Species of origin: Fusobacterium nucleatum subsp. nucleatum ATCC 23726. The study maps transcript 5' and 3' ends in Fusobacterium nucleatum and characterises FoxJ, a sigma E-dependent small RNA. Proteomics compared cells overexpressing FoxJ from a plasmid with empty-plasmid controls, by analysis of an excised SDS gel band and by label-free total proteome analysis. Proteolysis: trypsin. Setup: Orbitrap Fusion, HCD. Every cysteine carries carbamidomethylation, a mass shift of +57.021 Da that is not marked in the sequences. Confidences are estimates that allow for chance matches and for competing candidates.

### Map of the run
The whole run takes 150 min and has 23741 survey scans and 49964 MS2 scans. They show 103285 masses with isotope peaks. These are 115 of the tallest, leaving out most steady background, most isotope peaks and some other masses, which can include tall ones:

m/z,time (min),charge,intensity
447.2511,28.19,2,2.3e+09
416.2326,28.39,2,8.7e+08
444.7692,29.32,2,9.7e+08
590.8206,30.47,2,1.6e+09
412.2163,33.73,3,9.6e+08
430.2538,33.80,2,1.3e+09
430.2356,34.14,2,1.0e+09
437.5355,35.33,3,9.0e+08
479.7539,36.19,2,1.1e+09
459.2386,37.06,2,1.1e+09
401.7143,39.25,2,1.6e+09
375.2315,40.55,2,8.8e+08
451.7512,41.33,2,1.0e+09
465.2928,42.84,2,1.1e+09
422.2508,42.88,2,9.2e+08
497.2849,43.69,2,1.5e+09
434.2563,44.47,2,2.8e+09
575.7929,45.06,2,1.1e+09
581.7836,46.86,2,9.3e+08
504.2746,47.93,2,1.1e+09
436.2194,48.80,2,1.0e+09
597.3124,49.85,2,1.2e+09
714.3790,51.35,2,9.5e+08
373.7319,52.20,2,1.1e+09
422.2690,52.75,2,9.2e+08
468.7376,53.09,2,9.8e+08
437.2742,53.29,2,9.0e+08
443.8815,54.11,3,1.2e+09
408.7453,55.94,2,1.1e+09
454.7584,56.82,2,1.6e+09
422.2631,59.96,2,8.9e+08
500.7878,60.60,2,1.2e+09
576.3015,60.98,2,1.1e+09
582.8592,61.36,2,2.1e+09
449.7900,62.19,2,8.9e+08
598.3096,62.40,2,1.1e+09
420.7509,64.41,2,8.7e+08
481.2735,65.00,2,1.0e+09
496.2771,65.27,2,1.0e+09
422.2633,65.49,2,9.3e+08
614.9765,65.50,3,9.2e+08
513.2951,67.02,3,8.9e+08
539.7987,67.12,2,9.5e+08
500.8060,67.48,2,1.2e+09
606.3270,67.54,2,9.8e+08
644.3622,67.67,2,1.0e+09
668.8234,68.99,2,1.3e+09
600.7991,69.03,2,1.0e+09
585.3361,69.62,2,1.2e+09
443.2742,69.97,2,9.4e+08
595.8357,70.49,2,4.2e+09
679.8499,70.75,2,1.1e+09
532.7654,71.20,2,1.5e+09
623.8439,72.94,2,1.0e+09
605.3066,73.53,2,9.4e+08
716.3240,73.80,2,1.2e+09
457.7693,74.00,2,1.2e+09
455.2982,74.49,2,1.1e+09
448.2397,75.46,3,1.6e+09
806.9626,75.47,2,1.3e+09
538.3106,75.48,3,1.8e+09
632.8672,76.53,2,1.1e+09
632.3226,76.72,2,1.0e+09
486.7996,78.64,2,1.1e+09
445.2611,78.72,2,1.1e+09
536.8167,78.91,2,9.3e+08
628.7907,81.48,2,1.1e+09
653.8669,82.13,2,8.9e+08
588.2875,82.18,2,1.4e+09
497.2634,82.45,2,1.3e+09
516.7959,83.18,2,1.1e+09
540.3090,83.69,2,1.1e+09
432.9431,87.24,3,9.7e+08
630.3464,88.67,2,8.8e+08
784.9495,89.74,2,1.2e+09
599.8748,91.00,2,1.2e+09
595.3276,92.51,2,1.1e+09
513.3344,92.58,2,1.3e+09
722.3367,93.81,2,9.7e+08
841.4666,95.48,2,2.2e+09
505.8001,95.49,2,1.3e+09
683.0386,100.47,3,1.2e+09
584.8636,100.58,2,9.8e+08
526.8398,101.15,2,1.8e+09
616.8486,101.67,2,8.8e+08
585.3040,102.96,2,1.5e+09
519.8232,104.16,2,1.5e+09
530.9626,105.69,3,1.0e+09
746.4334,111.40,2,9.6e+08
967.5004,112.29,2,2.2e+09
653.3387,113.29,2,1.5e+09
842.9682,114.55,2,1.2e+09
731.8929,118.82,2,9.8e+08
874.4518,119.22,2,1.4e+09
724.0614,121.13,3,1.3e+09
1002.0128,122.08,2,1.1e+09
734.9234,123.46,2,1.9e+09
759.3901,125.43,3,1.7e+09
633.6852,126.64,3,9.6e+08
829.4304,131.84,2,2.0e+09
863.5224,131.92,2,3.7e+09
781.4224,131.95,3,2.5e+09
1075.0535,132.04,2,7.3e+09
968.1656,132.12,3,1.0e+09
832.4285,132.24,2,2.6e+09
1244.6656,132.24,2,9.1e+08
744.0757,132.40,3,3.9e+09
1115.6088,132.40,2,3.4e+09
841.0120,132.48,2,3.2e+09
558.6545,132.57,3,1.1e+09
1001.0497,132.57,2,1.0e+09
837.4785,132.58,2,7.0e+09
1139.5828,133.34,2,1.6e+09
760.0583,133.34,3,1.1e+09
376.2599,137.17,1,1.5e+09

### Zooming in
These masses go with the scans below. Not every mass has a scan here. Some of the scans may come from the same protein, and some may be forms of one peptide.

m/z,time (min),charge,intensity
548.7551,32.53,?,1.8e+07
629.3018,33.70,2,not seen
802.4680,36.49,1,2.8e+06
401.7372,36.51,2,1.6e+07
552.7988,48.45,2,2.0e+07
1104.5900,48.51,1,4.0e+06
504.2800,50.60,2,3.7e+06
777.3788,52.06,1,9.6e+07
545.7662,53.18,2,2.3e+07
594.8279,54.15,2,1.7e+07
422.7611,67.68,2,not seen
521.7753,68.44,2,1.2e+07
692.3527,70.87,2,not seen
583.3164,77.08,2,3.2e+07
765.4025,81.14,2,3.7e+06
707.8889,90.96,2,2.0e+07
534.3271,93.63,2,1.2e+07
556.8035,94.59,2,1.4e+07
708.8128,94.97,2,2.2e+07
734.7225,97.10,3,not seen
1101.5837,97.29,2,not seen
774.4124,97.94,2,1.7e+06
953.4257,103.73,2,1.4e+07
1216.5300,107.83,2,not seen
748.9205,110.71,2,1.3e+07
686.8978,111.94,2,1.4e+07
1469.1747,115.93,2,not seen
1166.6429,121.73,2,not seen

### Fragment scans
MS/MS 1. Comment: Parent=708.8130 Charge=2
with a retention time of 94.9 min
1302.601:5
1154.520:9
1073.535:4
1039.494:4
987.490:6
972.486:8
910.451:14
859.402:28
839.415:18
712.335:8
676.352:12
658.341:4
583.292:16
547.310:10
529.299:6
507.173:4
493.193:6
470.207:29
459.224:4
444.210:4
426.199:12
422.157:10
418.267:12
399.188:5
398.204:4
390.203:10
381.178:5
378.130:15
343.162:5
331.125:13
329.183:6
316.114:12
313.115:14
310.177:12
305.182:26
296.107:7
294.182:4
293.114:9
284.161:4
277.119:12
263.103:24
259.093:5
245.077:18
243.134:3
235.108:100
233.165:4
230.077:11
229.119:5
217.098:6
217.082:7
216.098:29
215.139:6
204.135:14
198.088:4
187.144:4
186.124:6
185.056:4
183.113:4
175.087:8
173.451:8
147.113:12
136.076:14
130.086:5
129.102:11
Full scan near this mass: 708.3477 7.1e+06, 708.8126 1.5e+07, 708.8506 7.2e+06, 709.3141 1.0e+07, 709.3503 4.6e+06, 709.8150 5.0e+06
Rank 1: DFDEAYEELTGK - high
Assignments: 147.113 is y1 | 204.135 is y2 | 305.182 is y3 | 418.267 is y4 | 547.310 is y5 | 676.352 is y6 | 839.415 is y7 | 910.451 is y8 | 1039.494 is y9 | 1154.520 is y10 | 263.103 is b2 | 378.130 is b3 | 507.173 is b4 | 129.102 is y1-H2O | 130.086 is y1-NH3 | 186.124 is y2-H2O | 529.299 is y5-H2O | 658.341 is y6-H2O | 235.108 is a2 | 187.144 is int(LT-CO) | 215.139 is int(LT) | 217.082 is int(DE-CO) | 243.134 is int(EL) | 245.077 is int(DE) | 259.093 is int(EE) | 293.114 is int(YE) | 316.114 is int(DEA) | 422.157 is int(YEE) | 493.193 is int(EAYE) | 136.076 is Y immonium

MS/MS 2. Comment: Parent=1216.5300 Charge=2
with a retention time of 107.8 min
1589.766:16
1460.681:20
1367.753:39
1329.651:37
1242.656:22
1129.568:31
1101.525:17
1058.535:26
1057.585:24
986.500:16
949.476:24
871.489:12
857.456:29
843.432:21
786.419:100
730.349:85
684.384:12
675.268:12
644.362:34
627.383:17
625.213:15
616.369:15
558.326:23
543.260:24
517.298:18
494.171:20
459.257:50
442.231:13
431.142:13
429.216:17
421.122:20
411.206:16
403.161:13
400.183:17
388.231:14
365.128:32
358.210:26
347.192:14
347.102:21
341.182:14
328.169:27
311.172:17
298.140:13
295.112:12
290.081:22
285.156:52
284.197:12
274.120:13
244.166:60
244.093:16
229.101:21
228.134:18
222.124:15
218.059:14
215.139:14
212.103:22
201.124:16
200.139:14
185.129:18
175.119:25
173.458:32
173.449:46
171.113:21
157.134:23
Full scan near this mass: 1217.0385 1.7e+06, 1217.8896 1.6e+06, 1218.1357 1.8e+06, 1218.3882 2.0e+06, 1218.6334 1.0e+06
Rank 1: AIFGCEMYMIDDEAPMVTNPK - fairly high
Assignments: 244.166 is y2 | 358.210 is y3 | 459.257 is y4 | 558.326 is y5 | 786.419 is y7 | 857.456 is y8 | 986.500 is y9 | 1101.525 is y10 | 1460.681 is y13 | 185.129 is b2 | 341.182 is y3-NH3 | 442.231 is y4-NH3 | 157.134 is a2 | 298.140 is int(EAP) | 328.169 is int(PMV) | 347.102 is int(GCE) | 365.128 is int(FGC) | 421.122 is int(CEM) | 429.216 is int(PMVT) | 431.142 is int(DDEA) | 494.171 is int(FGCE) | 543.260 is int(PMVTN)

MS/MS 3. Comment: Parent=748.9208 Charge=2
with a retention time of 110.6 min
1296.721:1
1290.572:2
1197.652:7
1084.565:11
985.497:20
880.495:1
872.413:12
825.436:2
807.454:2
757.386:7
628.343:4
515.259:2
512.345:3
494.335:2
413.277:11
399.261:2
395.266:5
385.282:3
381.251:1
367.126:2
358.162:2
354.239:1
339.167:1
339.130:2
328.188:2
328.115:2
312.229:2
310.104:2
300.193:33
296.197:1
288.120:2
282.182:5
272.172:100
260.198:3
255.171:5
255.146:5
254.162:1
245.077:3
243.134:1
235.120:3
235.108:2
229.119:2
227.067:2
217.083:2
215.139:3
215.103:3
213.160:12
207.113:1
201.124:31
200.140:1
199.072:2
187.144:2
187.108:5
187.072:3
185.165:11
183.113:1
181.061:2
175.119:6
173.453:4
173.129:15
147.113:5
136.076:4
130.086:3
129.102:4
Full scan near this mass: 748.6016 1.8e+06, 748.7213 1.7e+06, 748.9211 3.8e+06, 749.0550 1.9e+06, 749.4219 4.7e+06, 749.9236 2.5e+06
Rank 1: SLVLVLDEIQDPR - high
Assignments: 175.119 is y1 | 272.172 is y2 | 515.259 is y4 | 628.343 is y5 | 757.386 is y6 | 872.413 is y7 | 985.497 is y8 | 1084.565 is y9 | 1197.652 is y10 | 1296.721 is y11 | 201.124 is b2 | 300.193 is b3 | 413.277 is b4 | 512.345 is b5 | 254.162 is y2-H2O | 255.146 is y2-NH3 | 183.113 is b2-H2O | 282.182 is b3-H2O | 395.266 is b4-H2O | 494.335 is b5-H2O | 173.129 is a2 | 385.282 is a4 | 185.165 is int(LV-CO) | 213.160 is int(LV) | 215.139 is int(EI-CO) | 217.083 is int(DE-CO) | 227.067 is int(DE-H2O) | 229.119 is int(LD) | 243.134 is int(EI) | 245.077 is int(DE) | 312.229 is int(VLV) | 328.188 is int(VLD) | 358.162 is int(LDE)

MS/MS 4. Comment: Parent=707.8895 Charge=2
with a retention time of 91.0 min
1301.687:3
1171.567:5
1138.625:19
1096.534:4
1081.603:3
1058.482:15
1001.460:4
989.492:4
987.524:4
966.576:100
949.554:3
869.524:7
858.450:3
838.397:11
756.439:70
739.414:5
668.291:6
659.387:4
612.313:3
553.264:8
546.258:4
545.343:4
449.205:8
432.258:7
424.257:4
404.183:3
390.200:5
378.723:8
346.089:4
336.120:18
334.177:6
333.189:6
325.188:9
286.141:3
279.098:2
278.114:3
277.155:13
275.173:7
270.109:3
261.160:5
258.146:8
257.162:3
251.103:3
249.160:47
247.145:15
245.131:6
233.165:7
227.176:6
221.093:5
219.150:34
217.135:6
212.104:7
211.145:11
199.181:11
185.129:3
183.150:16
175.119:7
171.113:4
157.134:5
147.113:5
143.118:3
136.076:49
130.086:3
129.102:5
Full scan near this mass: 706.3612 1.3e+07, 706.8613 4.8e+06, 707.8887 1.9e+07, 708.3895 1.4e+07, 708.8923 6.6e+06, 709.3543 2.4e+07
Rank 1: IYGDPLPNIVSAR - high
Assignments: 175.119 is y1 | 333.189 is y3 | 432.258 is y4 | 545.343 is y5 | 659.387 is y6 | 756.439 is y7 | 378.723 is y7++ | 869.524 is y8 | 966.576 is y9 | 1081.603 is y10 | 1138.625 is y11 | 1301.687 is y12 | 277.155 is b2 | 334.177 is b3 | 449.205 is b4 | 546.258 is b5 | 739.414 is y7-NH3 | 949.554 is y9-NH3 | 249.160 is a2 | 183.150 is int(PL-CO) | 211.145 is int(PL) | 212.104 is int(PN) | 221.093 is int(YG) | 258.146 is int(VSA) | 270.109 is int(GDP) | 325.188 is int(LPN) | 336.120 is int(YGD) | 424.257 is int(PNIV) | 136.076 is Y immonium

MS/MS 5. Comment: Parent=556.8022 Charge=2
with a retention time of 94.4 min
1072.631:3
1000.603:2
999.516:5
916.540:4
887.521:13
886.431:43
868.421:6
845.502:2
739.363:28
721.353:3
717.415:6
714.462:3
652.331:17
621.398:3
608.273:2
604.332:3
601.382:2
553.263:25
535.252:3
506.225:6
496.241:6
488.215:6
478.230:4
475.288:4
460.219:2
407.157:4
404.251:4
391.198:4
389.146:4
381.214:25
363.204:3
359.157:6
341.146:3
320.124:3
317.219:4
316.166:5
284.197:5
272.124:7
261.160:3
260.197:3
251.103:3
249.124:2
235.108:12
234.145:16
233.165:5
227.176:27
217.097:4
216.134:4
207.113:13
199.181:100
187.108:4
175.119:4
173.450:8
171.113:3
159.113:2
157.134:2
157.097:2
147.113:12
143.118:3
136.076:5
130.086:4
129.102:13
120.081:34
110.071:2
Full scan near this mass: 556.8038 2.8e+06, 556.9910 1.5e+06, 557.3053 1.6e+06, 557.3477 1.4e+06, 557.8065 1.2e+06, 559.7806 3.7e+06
Rank 1: IIFSVGDFSK - high
Assignments: 147.113 is y1 | 234.145 is y2 | 381.214 is y3 | 496.241 is y4 | 553.263 is y5 | 652.331 is y6 | 739.363 is y7 | 886.431 is y8 | 999.516 is y9 | 227.176 is b2 | 129.102 is y1-H2O | 130.086 is y1-NH3 | 216.134 is y2-H2O | 363.204 is y3-H2O | 478.230 is y4-H2O | 535.252 is y5-H2O | 721.353 is y7-H2O | 868.421 is y8-H2O | 199.181 is a2 | 157.097 is int(VG) | 159.113 is int(SV-CO) | 187.108 is int(SV) | 207.113 is int(FS-CO) | 217.097 is int(FS-H2O) | 233.165 is int(IF-CO) | 235.108 is int(FS) | 261.160 is int(IF) | 272.124 is int(VGD) | 320.124 is int(GDF) | 359.157 is int(SVGD) | 391.198 is int(FSVG) | 407.157 is int(GDFS) | 120.081 is F immonium
Probable second peptide in the scan: QAVGGAIGVAMLQGIKR, charge 3, m/z 556.99; its peaks: 175.119 is y1 | 601.382 is y5 | 714.462 is y6 | 845.502 is y7 | 916.540 is y8 | 1072.631 is y10

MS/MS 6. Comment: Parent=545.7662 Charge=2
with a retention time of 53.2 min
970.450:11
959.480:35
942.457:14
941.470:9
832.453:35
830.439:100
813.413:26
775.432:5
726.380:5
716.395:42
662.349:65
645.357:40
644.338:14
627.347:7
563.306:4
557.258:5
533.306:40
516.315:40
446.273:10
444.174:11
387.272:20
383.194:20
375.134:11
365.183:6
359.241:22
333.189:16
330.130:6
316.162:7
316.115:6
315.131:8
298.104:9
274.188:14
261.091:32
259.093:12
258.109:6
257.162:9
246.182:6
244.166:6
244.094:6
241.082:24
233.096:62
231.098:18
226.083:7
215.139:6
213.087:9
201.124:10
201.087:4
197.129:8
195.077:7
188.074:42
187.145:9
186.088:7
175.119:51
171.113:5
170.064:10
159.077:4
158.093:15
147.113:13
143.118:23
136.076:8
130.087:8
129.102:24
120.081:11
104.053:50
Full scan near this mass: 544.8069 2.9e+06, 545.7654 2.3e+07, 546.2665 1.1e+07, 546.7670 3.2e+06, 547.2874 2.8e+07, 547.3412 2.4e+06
Rank 1: MENAEEIVR - high
Assignments: 175.119 is y1 | 274.188 is y2 | 387.272 is y3 | 516.315 is y4 | 645.357 is y5 | 716.395 is y6 | 830.439 is y7 | 959.480 is y8 | 261.091 is b2 | 375.134 is b3 | 158.093 is y1-NH3 | 257.162 is y2-NH3 | 627.347 is y5-H2O | 813.413 is y7-NH3 | 941.470 is y8-H2O | 942.457 is y8-NH3 | 233.096 is a2 | 186.088 is int(NA) | 201.087 is int(AE) | 226.083 is int(EN-H2O) | 244.094 is int(EN) | 315.131 is int(ENA) | 330.130 is int(AEE) | 444.174 is int(ENAE) | 104.053 is M immonium
Probable second peptide in the scan: EEGIESISAR, charge 2, m/z 545.77; its peaks: 259.093 is b2 | 316.115 is b3 | 333.189 is y3 | 446.273 is y4 | 533.306 is y5 | 662.349 is y6 | 775.432 is y7 | 832.453 is y8

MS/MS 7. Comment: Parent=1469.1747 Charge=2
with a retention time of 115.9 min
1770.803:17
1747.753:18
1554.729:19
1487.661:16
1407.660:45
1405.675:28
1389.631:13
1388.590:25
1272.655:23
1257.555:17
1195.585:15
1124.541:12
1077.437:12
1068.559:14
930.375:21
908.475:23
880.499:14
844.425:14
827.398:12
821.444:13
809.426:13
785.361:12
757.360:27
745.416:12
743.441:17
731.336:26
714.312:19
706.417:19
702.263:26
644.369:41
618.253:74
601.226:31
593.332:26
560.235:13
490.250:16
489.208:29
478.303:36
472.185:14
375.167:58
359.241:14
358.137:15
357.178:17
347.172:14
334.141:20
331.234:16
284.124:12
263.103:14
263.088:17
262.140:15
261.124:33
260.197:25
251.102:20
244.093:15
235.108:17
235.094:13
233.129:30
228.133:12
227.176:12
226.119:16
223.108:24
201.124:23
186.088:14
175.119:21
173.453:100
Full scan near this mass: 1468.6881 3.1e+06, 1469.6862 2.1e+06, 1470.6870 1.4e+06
Rank 1: not identified
A peptide near this m/z would explain some peaks: SYAPYNNELLSEFPDASESDIDFAIK, charge 2, m/z 1468.18; its peaks: 251.102 is b2 | 260.197 is y2 | 331.234 is y3 | 478.303 is y4 | 593.332 is y5 | 706.417 is y6 | 821.444 is y7 | 908.475 is y8 | 1124.541 is y10 | 1195.585 is y11 | 1407.660 is y13 | 1554.729 is y14 | 1770.803 is y16

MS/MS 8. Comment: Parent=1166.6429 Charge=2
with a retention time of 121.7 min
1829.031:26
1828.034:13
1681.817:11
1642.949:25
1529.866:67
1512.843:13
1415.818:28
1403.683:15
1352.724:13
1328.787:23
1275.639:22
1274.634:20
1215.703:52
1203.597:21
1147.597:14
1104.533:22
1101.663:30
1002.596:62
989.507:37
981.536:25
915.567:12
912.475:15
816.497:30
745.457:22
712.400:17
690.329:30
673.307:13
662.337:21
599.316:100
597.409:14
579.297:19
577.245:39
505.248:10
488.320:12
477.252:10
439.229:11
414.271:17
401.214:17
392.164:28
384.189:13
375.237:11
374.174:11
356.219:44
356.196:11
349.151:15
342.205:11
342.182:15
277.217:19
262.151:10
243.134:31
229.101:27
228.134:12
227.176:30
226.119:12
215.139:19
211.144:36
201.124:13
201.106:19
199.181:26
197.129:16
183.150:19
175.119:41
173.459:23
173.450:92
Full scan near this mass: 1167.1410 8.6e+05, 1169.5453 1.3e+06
Rank 1: IPMYGQINSLNVSVASGILLSR - high
Assignments: 175.119 is y1 | 262.151 is y2 | 375.237 is y3 | 488.320 is y4 | 745.457 is y7 | 816.497 is y8 | 915.567 is y9 | 1002.596 is y10 | 1101.663 is y11 | 1215.703 is y12 | 1328.787 is y13 | 1415.818 is y14 | 1529.866 is y15 | 1642.949 is y16 | 1828.034 is y18 | 211.144 is b2 | 342.182 is b3 | 505.248 is b4 | 690.329 is b6 | 1512.843 is y15-NH3 | 673.307 is b6-NH3 | 183.150 is a2 | 477.252 is a4 | 662.337 is a6 | 349.151 is int(YGQ) | 356.196 is int(QIN) | 392.164 is int(PMY) | 577.245 is int(PMYGQ) | 1829.031 is y18 13C

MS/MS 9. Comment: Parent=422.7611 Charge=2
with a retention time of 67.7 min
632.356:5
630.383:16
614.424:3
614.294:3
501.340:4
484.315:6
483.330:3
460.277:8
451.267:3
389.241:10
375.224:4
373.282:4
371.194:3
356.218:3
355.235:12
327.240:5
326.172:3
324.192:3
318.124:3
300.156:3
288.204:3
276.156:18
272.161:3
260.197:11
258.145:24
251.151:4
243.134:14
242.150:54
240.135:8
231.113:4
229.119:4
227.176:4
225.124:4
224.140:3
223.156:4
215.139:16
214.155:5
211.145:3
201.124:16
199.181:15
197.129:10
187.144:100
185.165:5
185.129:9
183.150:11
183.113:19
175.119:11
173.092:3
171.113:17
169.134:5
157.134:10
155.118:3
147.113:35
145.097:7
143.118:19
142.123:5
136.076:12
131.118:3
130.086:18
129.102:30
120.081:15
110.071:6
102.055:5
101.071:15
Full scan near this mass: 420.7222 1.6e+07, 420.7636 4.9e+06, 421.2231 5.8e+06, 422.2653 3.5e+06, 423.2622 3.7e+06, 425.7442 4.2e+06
Rank 1: TLGLALEK - high
Assignments: 147.113 is y1 | 276.156 is y2 | 389.241 is y3 | 460.277 is y4 | 630.383 is y6 | 215.139 is b2 | 272.161 is b3 | 129.102 is y1-H2O | 130.086 is y1-NH3 | 258.145 is y2-H2O | 197.129 is b2-H2O | 187.144 is a2 | 242.150 is int(GLA) | 355.235 is int(LGLA) | 102.055 is E immonium

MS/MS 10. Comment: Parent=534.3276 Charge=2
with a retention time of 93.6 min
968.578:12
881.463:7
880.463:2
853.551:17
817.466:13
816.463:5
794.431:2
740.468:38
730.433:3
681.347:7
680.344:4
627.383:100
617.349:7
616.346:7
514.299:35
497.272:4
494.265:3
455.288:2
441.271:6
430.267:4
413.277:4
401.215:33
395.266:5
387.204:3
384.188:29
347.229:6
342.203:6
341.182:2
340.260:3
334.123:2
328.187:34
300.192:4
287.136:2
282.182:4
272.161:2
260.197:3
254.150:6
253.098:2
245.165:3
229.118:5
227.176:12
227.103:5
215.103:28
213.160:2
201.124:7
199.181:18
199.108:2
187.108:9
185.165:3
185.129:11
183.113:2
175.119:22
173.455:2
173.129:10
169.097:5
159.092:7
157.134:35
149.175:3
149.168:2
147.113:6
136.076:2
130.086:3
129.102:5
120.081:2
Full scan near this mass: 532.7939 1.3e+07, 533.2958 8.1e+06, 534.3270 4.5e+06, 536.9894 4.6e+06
Rank 1: VDLIIIPER - high
Assignments: 175.119 is y1 | 401.215 is y3 | 514.299 is y4 | 627.383 is y5 | 740.468 is y6 | 853.551 is y7 | 968.578 is y8 | 215.103 is b2 | 328.187 is b3 | 441.271 is b4 | 287.136 is y2-NH3 | 384.188 is y3-NH3 | 497.272 is y4-NH3 | 187.108 is a2 | 300.192 is a3 | 413.277 is a4 | 199.108 is int(PE-CO) | 199.181 is int(LI-CO) | 201.124 is int(DL-CO) | 227.103 is int(PE) | 227.176 is int(LI) | 229.118 is int(DL) | 340.260 is int(LII) | 342.203 is int(DLI) | 455.288 is int(DLII)
Probable second peptide in the scan: ALSLWM(ox)SIK, charge 2, m/z 532.79; its peaks: 147.113 is y1 | 185.129 is b2 | 260.197 is y2 | 272.161 is b3 | 347.229 is y3 | 494.265 is y4 | 680.344 is y5 | 880.463 is y7

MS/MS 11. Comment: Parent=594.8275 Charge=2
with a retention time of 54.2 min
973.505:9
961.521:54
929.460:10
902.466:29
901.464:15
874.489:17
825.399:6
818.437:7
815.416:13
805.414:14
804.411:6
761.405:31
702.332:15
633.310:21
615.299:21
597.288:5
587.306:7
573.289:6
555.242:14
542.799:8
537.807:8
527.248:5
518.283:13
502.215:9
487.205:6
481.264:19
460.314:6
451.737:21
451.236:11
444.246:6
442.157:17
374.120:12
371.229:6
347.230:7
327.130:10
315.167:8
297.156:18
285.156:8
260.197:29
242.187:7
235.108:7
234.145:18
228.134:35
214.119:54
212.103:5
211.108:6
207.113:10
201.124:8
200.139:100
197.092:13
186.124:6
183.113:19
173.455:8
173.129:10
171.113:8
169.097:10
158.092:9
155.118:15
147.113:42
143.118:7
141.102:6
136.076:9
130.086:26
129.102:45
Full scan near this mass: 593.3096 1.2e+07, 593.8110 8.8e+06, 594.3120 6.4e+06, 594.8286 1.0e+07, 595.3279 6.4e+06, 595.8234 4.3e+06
Rank 1: NLSLKDEEIK - high
Assignments: 147.113 is y1 | 260.197 is y2 | 518.283 is y4 | 633.310 is y5 | 761.405 is y6 | 874.489 is y7 | 961.521 is y8 | 481.264 is y8++ | 537.807 is y9++ | 228.134 is b2 | 315.167 is b3 | 929.460 is b8 | 129.102 is y1-H2O | 130.086 is y1-NH3 | 242.187 is y2-H2O | 371.229 is y3-H2O | 615.299 is y5-H2O | 211.108 is b2-NH3 | 297.156 is b3-H2O | 200.139 is a2 | 173.129 is int(LS-CO) | 183.113 is int(LS-H2O) | 201.124 is int(LS) | 374.120 is int(DEE) | 444.246 is int(SLKD) | 487.205 is int(DEEI) | 502.215 is int(KDEE)
Probable second peptide in the scan: VNAPNDDLISK, charge 2, m/z 593.31; its peaks: 214.119 is b2 | 234.145 is y2 | 285.156 is b3 | 347.230 is y3 | 460.314 is y4 | 804.411 is y7 | 901.464 is y8

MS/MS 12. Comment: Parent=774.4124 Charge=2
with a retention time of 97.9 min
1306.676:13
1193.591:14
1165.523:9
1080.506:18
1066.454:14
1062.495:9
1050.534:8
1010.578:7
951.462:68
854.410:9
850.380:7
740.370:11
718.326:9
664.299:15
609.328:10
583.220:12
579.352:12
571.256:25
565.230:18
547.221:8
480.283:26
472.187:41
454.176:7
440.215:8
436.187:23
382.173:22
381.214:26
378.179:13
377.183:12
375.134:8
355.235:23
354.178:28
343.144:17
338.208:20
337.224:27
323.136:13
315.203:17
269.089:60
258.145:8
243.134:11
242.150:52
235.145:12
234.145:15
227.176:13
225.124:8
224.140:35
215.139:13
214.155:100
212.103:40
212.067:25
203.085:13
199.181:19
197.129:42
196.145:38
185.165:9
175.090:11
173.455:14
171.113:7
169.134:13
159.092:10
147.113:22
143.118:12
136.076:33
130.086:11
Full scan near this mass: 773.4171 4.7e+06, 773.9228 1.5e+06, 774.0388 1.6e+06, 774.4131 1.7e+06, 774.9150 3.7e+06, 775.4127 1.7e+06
Rank 1: QIIIEPNMEVFSK - high
Assignments: 147.113 is y1 | 234.145 is y2 | 381.214 is y3 | 480.283 is y4 | 609.328 is y5 | 740.370 is y6 | 854.410 is y7 | 951.462 is y8 | 1080.506 is y9 | 1193.591 is y10 | 1306.676 is y11 | 242.150 is b2 | 355.235 is b3 | 130.086 is y1-NH3 | 1062.495 is y9-H2O | 224.140 is b2-H2O | 225.124 is b2-NH3 | 337.224 is b3-H2O | 338.208 is b3-NH3 | 579.352 is b5-H2O | 1050.534 is b9-H2O | 214.155 is a2 | 199.181 is int(II-CO) | 212.103 is int(PN) | 215.139 is int(IE-CO) | 227.176 is int(II) | 243.134 is int(IE) | 343.144 is int(PNM) | 375.134 is int(NME) | 472.187 is int(EPNM) | 571.256 is int(PNMEV) | 718.326 is int(PNMEVF)

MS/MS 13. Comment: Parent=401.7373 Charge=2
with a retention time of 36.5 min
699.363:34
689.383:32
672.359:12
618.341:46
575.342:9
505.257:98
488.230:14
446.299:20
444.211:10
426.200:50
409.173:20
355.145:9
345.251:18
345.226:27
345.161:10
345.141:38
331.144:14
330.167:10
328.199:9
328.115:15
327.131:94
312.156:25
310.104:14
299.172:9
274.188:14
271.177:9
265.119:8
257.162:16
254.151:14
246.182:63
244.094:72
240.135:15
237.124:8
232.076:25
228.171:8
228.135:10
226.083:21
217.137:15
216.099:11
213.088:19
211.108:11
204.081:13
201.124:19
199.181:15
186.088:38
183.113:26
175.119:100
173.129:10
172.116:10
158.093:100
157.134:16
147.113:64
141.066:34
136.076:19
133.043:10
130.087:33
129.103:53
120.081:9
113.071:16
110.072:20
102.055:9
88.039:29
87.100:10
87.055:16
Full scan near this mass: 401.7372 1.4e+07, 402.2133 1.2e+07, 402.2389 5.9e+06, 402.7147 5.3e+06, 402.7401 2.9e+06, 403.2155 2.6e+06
Rank 1: INETVVK - high
Assignments: 147.113 is y1 | 246.182 is y2 | 345.251 is y3 | 446.299 is y4 | 575.342 is y5 | 689.383 is y6 | 228.135 is b2 | 129.103 is y1-H2O | 130.087 is y1-NH3 | 228.171 is y2-H2O | 672.359 is y6-NH3 | 211.108 is b2-NH3 | 87.055 is N immonium | 102.055 is E immonium
Probable second peptide in the scan: NAICAVR, charge 2, m/z 402.21; its peaks: 175.119 is y1 | 186.088 is b2 | 274.188 is y2 | 299.172 is b3 | 345.226 is y3 | 505.257 is y4 | 618.341 is y5

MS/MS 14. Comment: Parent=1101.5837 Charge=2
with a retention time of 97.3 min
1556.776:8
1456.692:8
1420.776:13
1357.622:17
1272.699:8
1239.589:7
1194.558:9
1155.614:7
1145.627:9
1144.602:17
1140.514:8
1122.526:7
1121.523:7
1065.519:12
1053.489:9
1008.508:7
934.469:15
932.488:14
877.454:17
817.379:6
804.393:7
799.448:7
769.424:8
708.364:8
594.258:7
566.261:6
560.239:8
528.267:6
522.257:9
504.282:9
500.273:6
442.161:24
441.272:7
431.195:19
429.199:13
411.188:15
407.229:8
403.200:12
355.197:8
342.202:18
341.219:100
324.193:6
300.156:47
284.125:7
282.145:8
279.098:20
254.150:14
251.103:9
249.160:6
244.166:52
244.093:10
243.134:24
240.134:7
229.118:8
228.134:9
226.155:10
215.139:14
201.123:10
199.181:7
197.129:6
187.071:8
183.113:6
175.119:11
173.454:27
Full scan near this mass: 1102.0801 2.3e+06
Rank 1: IADMIESGIKPIPEGFYPPK - high
Assignments: 244.166 is y2 | 341.219 is y3 | 504.282 is y4 | 934.469 is y8 | 1144.602 is y10 | 1272.699 is y11 | 300.156 is b3 | 431.195 is b4 | 817.379 is b8 | 1155.614 is b11 | 226.155 is y2-H2O | 324.193 is y3-NH3 | 282.145 is b3-H2O | 403.200 is a4 | 284.125 is int(PEG) | 594.258 is int(PEGFY)

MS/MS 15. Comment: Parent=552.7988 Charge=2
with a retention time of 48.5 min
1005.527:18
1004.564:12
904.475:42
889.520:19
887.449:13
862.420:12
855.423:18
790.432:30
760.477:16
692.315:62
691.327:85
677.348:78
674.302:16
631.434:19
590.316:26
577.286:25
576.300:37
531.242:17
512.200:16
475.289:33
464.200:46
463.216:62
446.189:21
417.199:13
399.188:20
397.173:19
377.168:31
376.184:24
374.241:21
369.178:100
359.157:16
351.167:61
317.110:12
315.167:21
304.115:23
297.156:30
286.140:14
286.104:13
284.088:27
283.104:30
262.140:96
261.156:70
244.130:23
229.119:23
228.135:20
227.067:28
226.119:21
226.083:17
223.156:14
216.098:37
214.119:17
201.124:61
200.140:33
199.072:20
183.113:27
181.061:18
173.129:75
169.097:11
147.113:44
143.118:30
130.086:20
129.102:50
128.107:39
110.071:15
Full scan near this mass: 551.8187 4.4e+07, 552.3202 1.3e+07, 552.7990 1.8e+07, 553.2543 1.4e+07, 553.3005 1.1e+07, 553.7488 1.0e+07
Rank 1: VTNLSDTINK - high
Assignments: 147.113 is y1 | 261.156 is y2 | 374.241 is y3 | 475.289 is y4 | 590.316 is y5 | 677.348 is y6 | 790.432 is y7 | 904.475 is y8 | 1005.527 is y9 | 201.124 is b2 | 315.167 is b3 | 129.102 is y1-H2O | 130.086 is y1-NH3 | 244.130 is y2-NH3 | 887.449 is y8-NH3 | 183.113 is b2-H2O | 297.156 is b3-H2O | 173.129 is a2 | 286.104 is int(SDT-H2O) | 304.115 is int(SDT) | 417.199 is int(LSDT)

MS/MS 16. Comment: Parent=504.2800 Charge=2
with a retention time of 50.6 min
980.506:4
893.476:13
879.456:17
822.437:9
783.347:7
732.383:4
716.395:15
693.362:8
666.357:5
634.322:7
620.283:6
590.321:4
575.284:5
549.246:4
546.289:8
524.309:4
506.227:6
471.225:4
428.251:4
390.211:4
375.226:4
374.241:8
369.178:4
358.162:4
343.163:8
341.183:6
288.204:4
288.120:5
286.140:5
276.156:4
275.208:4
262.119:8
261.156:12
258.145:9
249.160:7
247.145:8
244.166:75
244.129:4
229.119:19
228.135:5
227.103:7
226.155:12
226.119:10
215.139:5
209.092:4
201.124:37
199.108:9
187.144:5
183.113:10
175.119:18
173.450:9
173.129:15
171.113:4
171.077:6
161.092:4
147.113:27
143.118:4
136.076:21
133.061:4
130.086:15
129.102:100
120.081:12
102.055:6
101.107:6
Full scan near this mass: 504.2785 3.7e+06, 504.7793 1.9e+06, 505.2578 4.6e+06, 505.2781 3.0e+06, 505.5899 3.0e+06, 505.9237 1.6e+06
Rank 1: KYGLGDLNK - high
Assignments: 147.113 is y1 | 261.156 is y2 | 374.241 is y3 | 546.289 is y5 | 716.395 is y7 | 879.456 is y8 | 634.322 is b6 | 129.102 is y1-H2O | 130.086 is y1-NH3 | 244.129 is y2-NH3 | 101.107 is a1 | 228.135 is int(GLG) | 286.140 is int(LGD) | 343.163 is int(DLN) | 136.076 is Y immonium

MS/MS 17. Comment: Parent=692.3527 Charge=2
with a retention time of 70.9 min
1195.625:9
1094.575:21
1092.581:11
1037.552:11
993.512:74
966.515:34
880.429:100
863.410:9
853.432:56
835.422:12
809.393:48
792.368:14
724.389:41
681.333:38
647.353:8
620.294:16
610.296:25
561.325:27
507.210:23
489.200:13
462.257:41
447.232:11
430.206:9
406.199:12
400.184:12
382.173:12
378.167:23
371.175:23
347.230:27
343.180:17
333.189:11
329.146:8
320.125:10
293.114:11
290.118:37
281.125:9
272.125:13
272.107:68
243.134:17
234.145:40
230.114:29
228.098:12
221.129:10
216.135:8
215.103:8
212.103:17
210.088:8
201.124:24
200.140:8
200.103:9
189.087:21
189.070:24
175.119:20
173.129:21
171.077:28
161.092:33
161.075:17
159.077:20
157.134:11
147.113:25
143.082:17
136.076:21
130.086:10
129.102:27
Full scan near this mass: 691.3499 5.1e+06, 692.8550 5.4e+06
Rank 1: TSTGAIEYVDISK - high
Assignments: 147.113 is y1 | 234.145 is y2 | 347.230 is y3 | 462.257 is y4 | 561.325 is y5 | 724.389 is y6 | 853.432 is y7 | 966.515 is y8 | 1037.552 is y9 | 1094.575 is y10 | 1195.625 is y11 | 189.087 is b2 | 129.102 is y1-H2O | 130.086 is y1-NH3 | 216.135 is y2-H2O | 835.422 is y7-H2O | 171.077 is b2-H2O | 272.125 is b3-H2O | 329.146 is b4-H2O | 400.184 is b5-H2O | 161.092 is a2 | 212.103 is int(TGA-H2O) | 230.114 is int(TGA) | 378.167 is int(YVD) | 406.199 is int(IEY) | 507.210 is int(EYVD) | 136.076 is Y immonium
Probable second peptide in the scan: GMTVLAQAYNGTR, charge 2, m/z 691.35; its peaks: 175.119 is y1 | 189.070 is b2 | 290.118 is b3 | 333.189 is y3 | 447.232 is y4 | 610.296 is y5 | 681.333 is y6 | 809.393 is y7 | 880.429 is y8 | 993.512 is y9 | 1092.581 is y10

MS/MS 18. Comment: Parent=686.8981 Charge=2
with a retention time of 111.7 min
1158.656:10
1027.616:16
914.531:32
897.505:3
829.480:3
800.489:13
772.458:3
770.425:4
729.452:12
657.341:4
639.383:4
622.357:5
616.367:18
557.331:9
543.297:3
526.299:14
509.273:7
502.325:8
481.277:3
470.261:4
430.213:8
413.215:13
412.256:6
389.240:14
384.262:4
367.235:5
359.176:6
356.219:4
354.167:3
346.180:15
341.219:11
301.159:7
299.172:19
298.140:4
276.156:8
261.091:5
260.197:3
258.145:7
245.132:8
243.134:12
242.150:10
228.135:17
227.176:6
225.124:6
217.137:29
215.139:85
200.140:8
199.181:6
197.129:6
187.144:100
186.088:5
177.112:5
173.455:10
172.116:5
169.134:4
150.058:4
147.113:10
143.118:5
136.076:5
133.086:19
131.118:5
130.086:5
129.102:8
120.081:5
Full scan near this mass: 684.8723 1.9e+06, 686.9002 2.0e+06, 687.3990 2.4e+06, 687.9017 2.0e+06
Rank 1: TLMINAINILEK - high
Assignments: 147.113 is y1 | 276.156 is y2 | 389.240 is y3 | 502.325 is y4 | 616.367 is y5 | 729.452 is y6 | 800.489 is y7 | 914.531 is y8 | 1027.616 is y9 | 1158.656 is y10 | 215.139 is b2 | 346.180 is b3 | 129.102 is y1-H2O | 130.086 is y1-NH3 | 258.145 is y2-H2O | 897.505 is y8-NH3 | 197.129 is b2-H2O | 187.144 is a2 | 186.088 is int(NA) | 199.181 is int(IL-CO) | 200.140 is int(IN-CO) | 217.137 is int(LM-CO) | 225.124 is int(LE-H2O) | 227.176 is int(IL) | 228.135 is int(IN) | 243.134 is int(LE) | 245.132 is int(LM) | 299.172 is int(INA) | 341.219 is int(INI) | 356.219 is int(ILE) | 359.176 is int(MIN) | 412.256 is int(INAI) | 413.215 is int(NAIN) | 430.213 is int(MINA) | 470.261 is int(NILE)

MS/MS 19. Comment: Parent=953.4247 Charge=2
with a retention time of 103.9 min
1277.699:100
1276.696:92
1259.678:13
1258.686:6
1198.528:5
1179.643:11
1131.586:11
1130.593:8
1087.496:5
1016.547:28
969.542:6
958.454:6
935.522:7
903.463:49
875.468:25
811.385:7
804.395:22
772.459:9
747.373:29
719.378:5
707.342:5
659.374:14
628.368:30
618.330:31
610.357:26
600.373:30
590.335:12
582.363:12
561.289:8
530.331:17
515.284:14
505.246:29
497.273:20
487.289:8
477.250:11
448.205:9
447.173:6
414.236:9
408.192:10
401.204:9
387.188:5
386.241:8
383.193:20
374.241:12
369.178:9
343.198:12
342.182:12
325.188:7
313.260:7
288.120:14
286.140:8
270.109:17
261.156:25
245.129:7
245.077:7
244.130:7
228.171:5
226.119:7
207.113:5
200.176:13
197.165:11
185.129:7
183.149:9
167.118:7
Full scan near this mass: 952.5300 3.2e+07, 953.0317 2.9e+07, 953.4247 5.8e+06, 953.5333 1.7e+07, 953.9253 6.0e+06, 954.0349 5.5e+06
Rank 1: TTDEMLQEFSYLGDEK - fairly high
Assignments: 448.205 is y4 | 561.289 is y5 | 811.385 is y7 | 958.454 is y8 | 1087.496 is y9 | 447.173 is b4 | 1198.528 is y10-NH3
Probable second peptide in the scan: KVDATIPPFYIEGVINK, charge 2, m/z 952.53; its peaks: 228.171 is b2 | 261.156 is y2 | 343.198 is b3 | 374.241 is y3 | 414.236 is b4 | 515.284 is b5 | 530.331 is y5 | 628.368 is b6 | 659.374 is y6 | 772.459 is y7 | 935.522 is y8 | 969.542 is b9 | 1179.643 is y10 | 1276.696 is y11

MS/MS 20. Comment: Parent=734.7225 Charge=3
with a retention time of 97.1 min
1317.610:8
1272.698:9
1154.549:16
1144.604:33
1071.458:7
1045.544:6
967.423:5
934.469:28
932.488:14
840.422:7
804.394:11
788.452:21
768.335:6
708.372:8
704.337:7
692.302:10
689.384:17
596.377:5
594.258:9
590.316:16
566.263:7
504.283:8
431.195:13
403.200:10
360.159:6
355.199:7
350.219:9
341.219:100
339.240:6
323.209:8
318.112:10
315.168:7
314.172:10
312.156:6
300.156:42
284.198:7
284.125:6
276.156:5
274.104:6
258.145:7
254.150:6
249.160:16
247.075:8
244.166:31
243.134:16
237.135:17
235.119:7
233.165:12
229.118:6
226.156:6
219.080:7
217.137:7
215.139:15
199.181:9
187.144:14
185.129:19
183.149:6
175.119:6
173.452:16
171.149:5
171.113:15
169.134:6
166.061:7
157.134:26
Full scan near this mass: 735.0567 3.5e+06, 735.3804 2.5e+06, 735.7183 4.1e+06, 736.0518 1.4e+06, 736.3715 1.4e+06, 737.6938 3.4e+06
The same neutral mass as scan 14, in a different charge state and at about the same time. Recurring here: scan 14's b3, b4, y2, y3, y4, y8, y10 and y11.
Rank 1: IADMIESGIKPIPEGFYPPK - high
Assignments: 244.166 is y2 | 341.219 is y3 | 171.113 is y3++ | 504.283 is y4 | 708.372 is y6 | 934.469 is y8 | 1144.604 is y10 | 1272.698 is y11 | 185.129 is b2 | 300.156 is b3 | 431.195 is b4 | 226.156 is y2-H2O | 323.209 is y3-H2O | 157.134 is a2 | 403.200 is a4 | 219.080 is int(DM-CO) | 243.134 is int(IE) | 247.075 is int(DM) | 258.145 is int(SGI) | 274.104 is int(ESG) | 284.125 is int(PEG) | 318.112 is int(ADM) | 339.240 is int(IKP) | 360.159 is int(DMI) | 594.258 is int(PEGFY)
Probable second peptide in the scan: LTFTPHIDGGDYVVVTNVEK, charge 3, m/z 735.38; its peaks: 215.139 is b2 | 276.156 is y2 | 590.316 is y5 | 689.384 is y6 | 788.452 is y7 | 1154.549 is b11 | 1317.610 is b12

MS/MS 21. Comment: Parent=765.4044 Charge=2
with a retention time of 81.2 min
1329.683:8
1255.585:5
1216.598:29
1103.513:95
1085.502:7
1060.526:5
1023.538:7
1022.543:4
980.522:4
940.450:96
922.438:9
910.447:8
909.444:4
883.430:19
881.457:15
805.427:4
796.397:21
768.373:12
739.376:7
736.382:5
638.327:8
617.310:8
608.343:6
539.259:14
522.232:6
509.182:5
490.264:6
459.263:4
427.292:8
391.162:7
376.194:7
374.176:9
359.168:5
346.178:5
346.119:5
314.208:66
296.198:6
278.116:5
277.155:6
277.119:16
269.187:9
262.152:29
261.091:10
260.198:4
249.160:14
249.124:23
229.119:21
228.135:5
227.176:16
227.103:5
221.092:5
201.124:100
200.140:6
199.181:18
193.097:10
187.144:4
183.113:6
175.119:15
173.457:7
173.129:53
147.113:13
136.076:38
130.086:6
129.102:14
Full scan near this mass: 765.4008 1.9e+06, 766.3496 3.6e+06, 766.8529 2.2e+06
Rank 1: SILLYGSGTVYNSR - high
Assignments: 175.119 is y1 | 262.152 is y2 | 376.194 is y3 | 539.259 is y4 | 638.327 is y5 | 739.376 is y6 | 796.397 is y7 | 883.430 is y8 | 940.450 is y9 | 1103.513 is y10 | 1216.598 is y11 | 1329.683 is y12 | 201.124 is b2 | 314.208 is b3 | 427.292 is b4 | 359.168 is y3-NH3 | 522.232 is y4-NH3 | 922.438 is y9-H2O | 1085.502 is y10-H2O | 183.113 is b2-H2O | 296.198 is b3-H2O | 173.129 is a2 | 193.097 is int(YG-CO) | 199.181 is int(IL-CO) | 221.092 is int(YG) | 227.176 is int(IL) | 249.160 is int(LY-CO) | 277.155 is int(LY) | 278.116 is int(YN) | 136.076 is Y immonium

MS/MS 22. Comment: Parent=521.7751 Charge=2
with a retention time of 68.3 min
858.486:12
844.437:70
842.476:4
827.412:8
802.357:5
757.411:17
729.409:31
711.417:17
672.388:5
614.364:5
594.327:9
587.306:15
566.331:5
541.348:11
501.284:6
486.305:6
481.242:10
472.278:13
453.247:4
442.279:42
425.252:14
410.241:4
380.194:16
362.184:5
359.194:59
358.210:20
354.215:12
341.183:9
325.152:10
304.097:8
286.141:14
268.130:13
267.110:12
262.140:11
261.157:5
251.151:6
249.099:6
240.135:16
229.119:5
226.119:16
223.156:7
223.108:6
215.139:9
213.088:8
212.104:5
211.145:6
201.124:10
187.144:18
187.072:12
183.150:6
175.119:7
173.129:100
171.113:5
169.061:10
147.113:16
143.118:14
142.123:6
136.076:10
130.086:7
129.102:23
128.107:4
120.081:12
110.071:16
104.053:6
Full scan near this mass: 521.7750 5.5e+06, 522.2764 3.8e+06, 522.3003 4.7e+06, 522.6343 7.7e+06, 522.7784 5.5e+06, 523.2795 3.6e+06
Rank 1: EGVGIDLPDK - high
Assignments: 147.113 is y1 | 262.140 is y2 | 359.194 is y3 | 472.278 is y4 | 587.306 is y5 | 757.411 is y7 | 187.072 is b2 | 286.141 is b3 | 129.102 is y1-H2O | 130.086 is y1-NH3 | 341.183 is y3-H2O | 169.061 is b2-H2O | 268.130 is b3-H2O | 325.152 is b4-H2O

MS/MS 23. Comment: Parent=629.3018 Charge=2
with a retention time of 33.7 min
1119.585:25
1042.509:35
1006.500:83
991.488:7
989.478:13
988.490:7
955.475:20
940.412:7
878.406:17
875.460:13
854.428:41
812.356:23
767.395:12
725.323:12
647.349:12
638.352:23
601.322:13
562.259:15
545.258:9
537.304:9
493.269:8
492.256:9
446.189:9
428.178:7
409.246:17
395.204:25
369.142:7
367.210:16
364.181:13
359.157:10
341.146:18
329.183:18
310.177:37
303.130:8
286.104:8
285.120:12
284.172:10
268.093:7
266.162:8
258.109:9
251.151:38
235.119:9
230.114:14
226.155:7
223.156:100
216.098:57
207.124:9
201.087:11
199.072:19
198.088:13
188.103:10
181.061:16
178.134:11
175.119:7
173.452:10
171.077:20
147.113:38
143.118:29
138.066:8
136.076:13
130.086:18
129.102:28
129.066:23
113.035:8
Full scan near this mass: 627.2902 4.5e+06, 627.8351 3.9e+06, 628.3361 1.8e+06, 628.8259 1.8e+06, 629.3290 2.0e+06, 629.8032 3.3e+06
Rank 1: TNSTSETQVYK - high
Assignments: 147.113 is y1 | 310.177 is y2 | 409.246 is y3 | 537.304 is y4 | 638.352 is y5 | 767.395 is y6 | 854.428 is y7 | 955.475 is y8 | 1042.509 is y9 | 216.098 is b2 | 303.130 is b3 | 129.102 is y1-H2O | 130.086 is y1-NH3 | 198.088 is b2-H2O | 199.072 is b2-NH3 | 285.120 is b3-H2O | 286.104 is b3-NH3 | 188.103 is a2 | 329.183 is int(TQV) | 341.146 is int(ETQ-H2O) | 359.157 is int(ETQ) | 446.189 is int(SETQ) | 136.076 is Y immonium

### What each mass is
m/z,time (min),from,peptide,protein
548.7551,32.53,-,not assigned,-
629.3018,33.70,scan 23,TNSTSETQVYK,polC
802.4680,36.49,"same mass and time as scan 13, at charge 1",INETVVK,trmH
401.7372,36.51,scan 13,INETVVK,trmH
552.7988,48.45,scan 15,VTNLSDTINK,trmH
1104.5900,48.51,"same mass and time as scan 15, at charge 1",VTNLSDTINK,trmH
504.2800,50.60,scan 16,KYGLGDLNK,polC
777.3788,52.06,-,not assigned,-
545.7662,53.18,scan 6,MENAEEIVR,polC
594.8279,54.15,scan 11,NLSLKDEEIK,polC
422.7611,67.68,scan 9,TLGLALEK,polC
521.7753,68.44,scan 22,EGVGIDLPDK,polC
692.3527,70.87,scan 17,TSTGAIEYVDISK,trmH
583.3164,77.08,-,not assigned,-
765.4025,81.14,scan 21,SILLYGSGTVYNSR,polC
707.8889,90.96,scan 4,IYGDPLPNIVSAR,polC
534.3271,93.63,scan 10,VDLIIIPER,trmH
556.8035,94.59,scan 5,IIFSVGDFSK,polC
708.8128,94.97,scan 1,DFDEAYEELTGK,trmH
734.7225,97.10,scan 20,IADMIESGIKPIPEGFYPPK,polC
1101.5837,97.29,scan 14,IADMIESGIKPIPEGFYPPK,polC
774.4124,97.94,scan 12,QIIIEPNMEVFSK,polC
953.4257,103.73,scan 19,TTDEMLQEFSYLGDEK,polC
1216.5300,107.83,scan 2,AIFGCEMYMIDDEAPMVTNPK,polC
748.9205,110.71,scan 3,SLVLVLDEIQDPR,trmH
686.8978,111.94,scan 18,TLMINAINILEK,polC
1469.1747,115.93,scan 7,not assigned,-
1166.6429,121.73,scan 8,IPMYGQINSLNVSVASGILLSR,trmH

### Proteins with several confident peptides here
- Scans 1, 3, 8, 10, 13, 15 and 17: 7 peptides of RNA methyltransferase, TrmH family, group 3 (trmH, D5REJ5). These scans cover residues 74-85, 88-100, 114-122, 127-156 and 209-230 of its 234 residues.
- Scans 2, 4, 5, 6, 9, 11, 12, 14, 16, 18, 19, 20, 21, 22 and 23: 14 peptides of DNA polymerase III PolC-type (polC, D5RFY0). These scans cover residues 10-22, 82-91, 160-169, 199-209, 311-322, 398-418, 552-568, 761-774, 786-801, 813-841, 851-863 and 940-949 of its 1454 residues.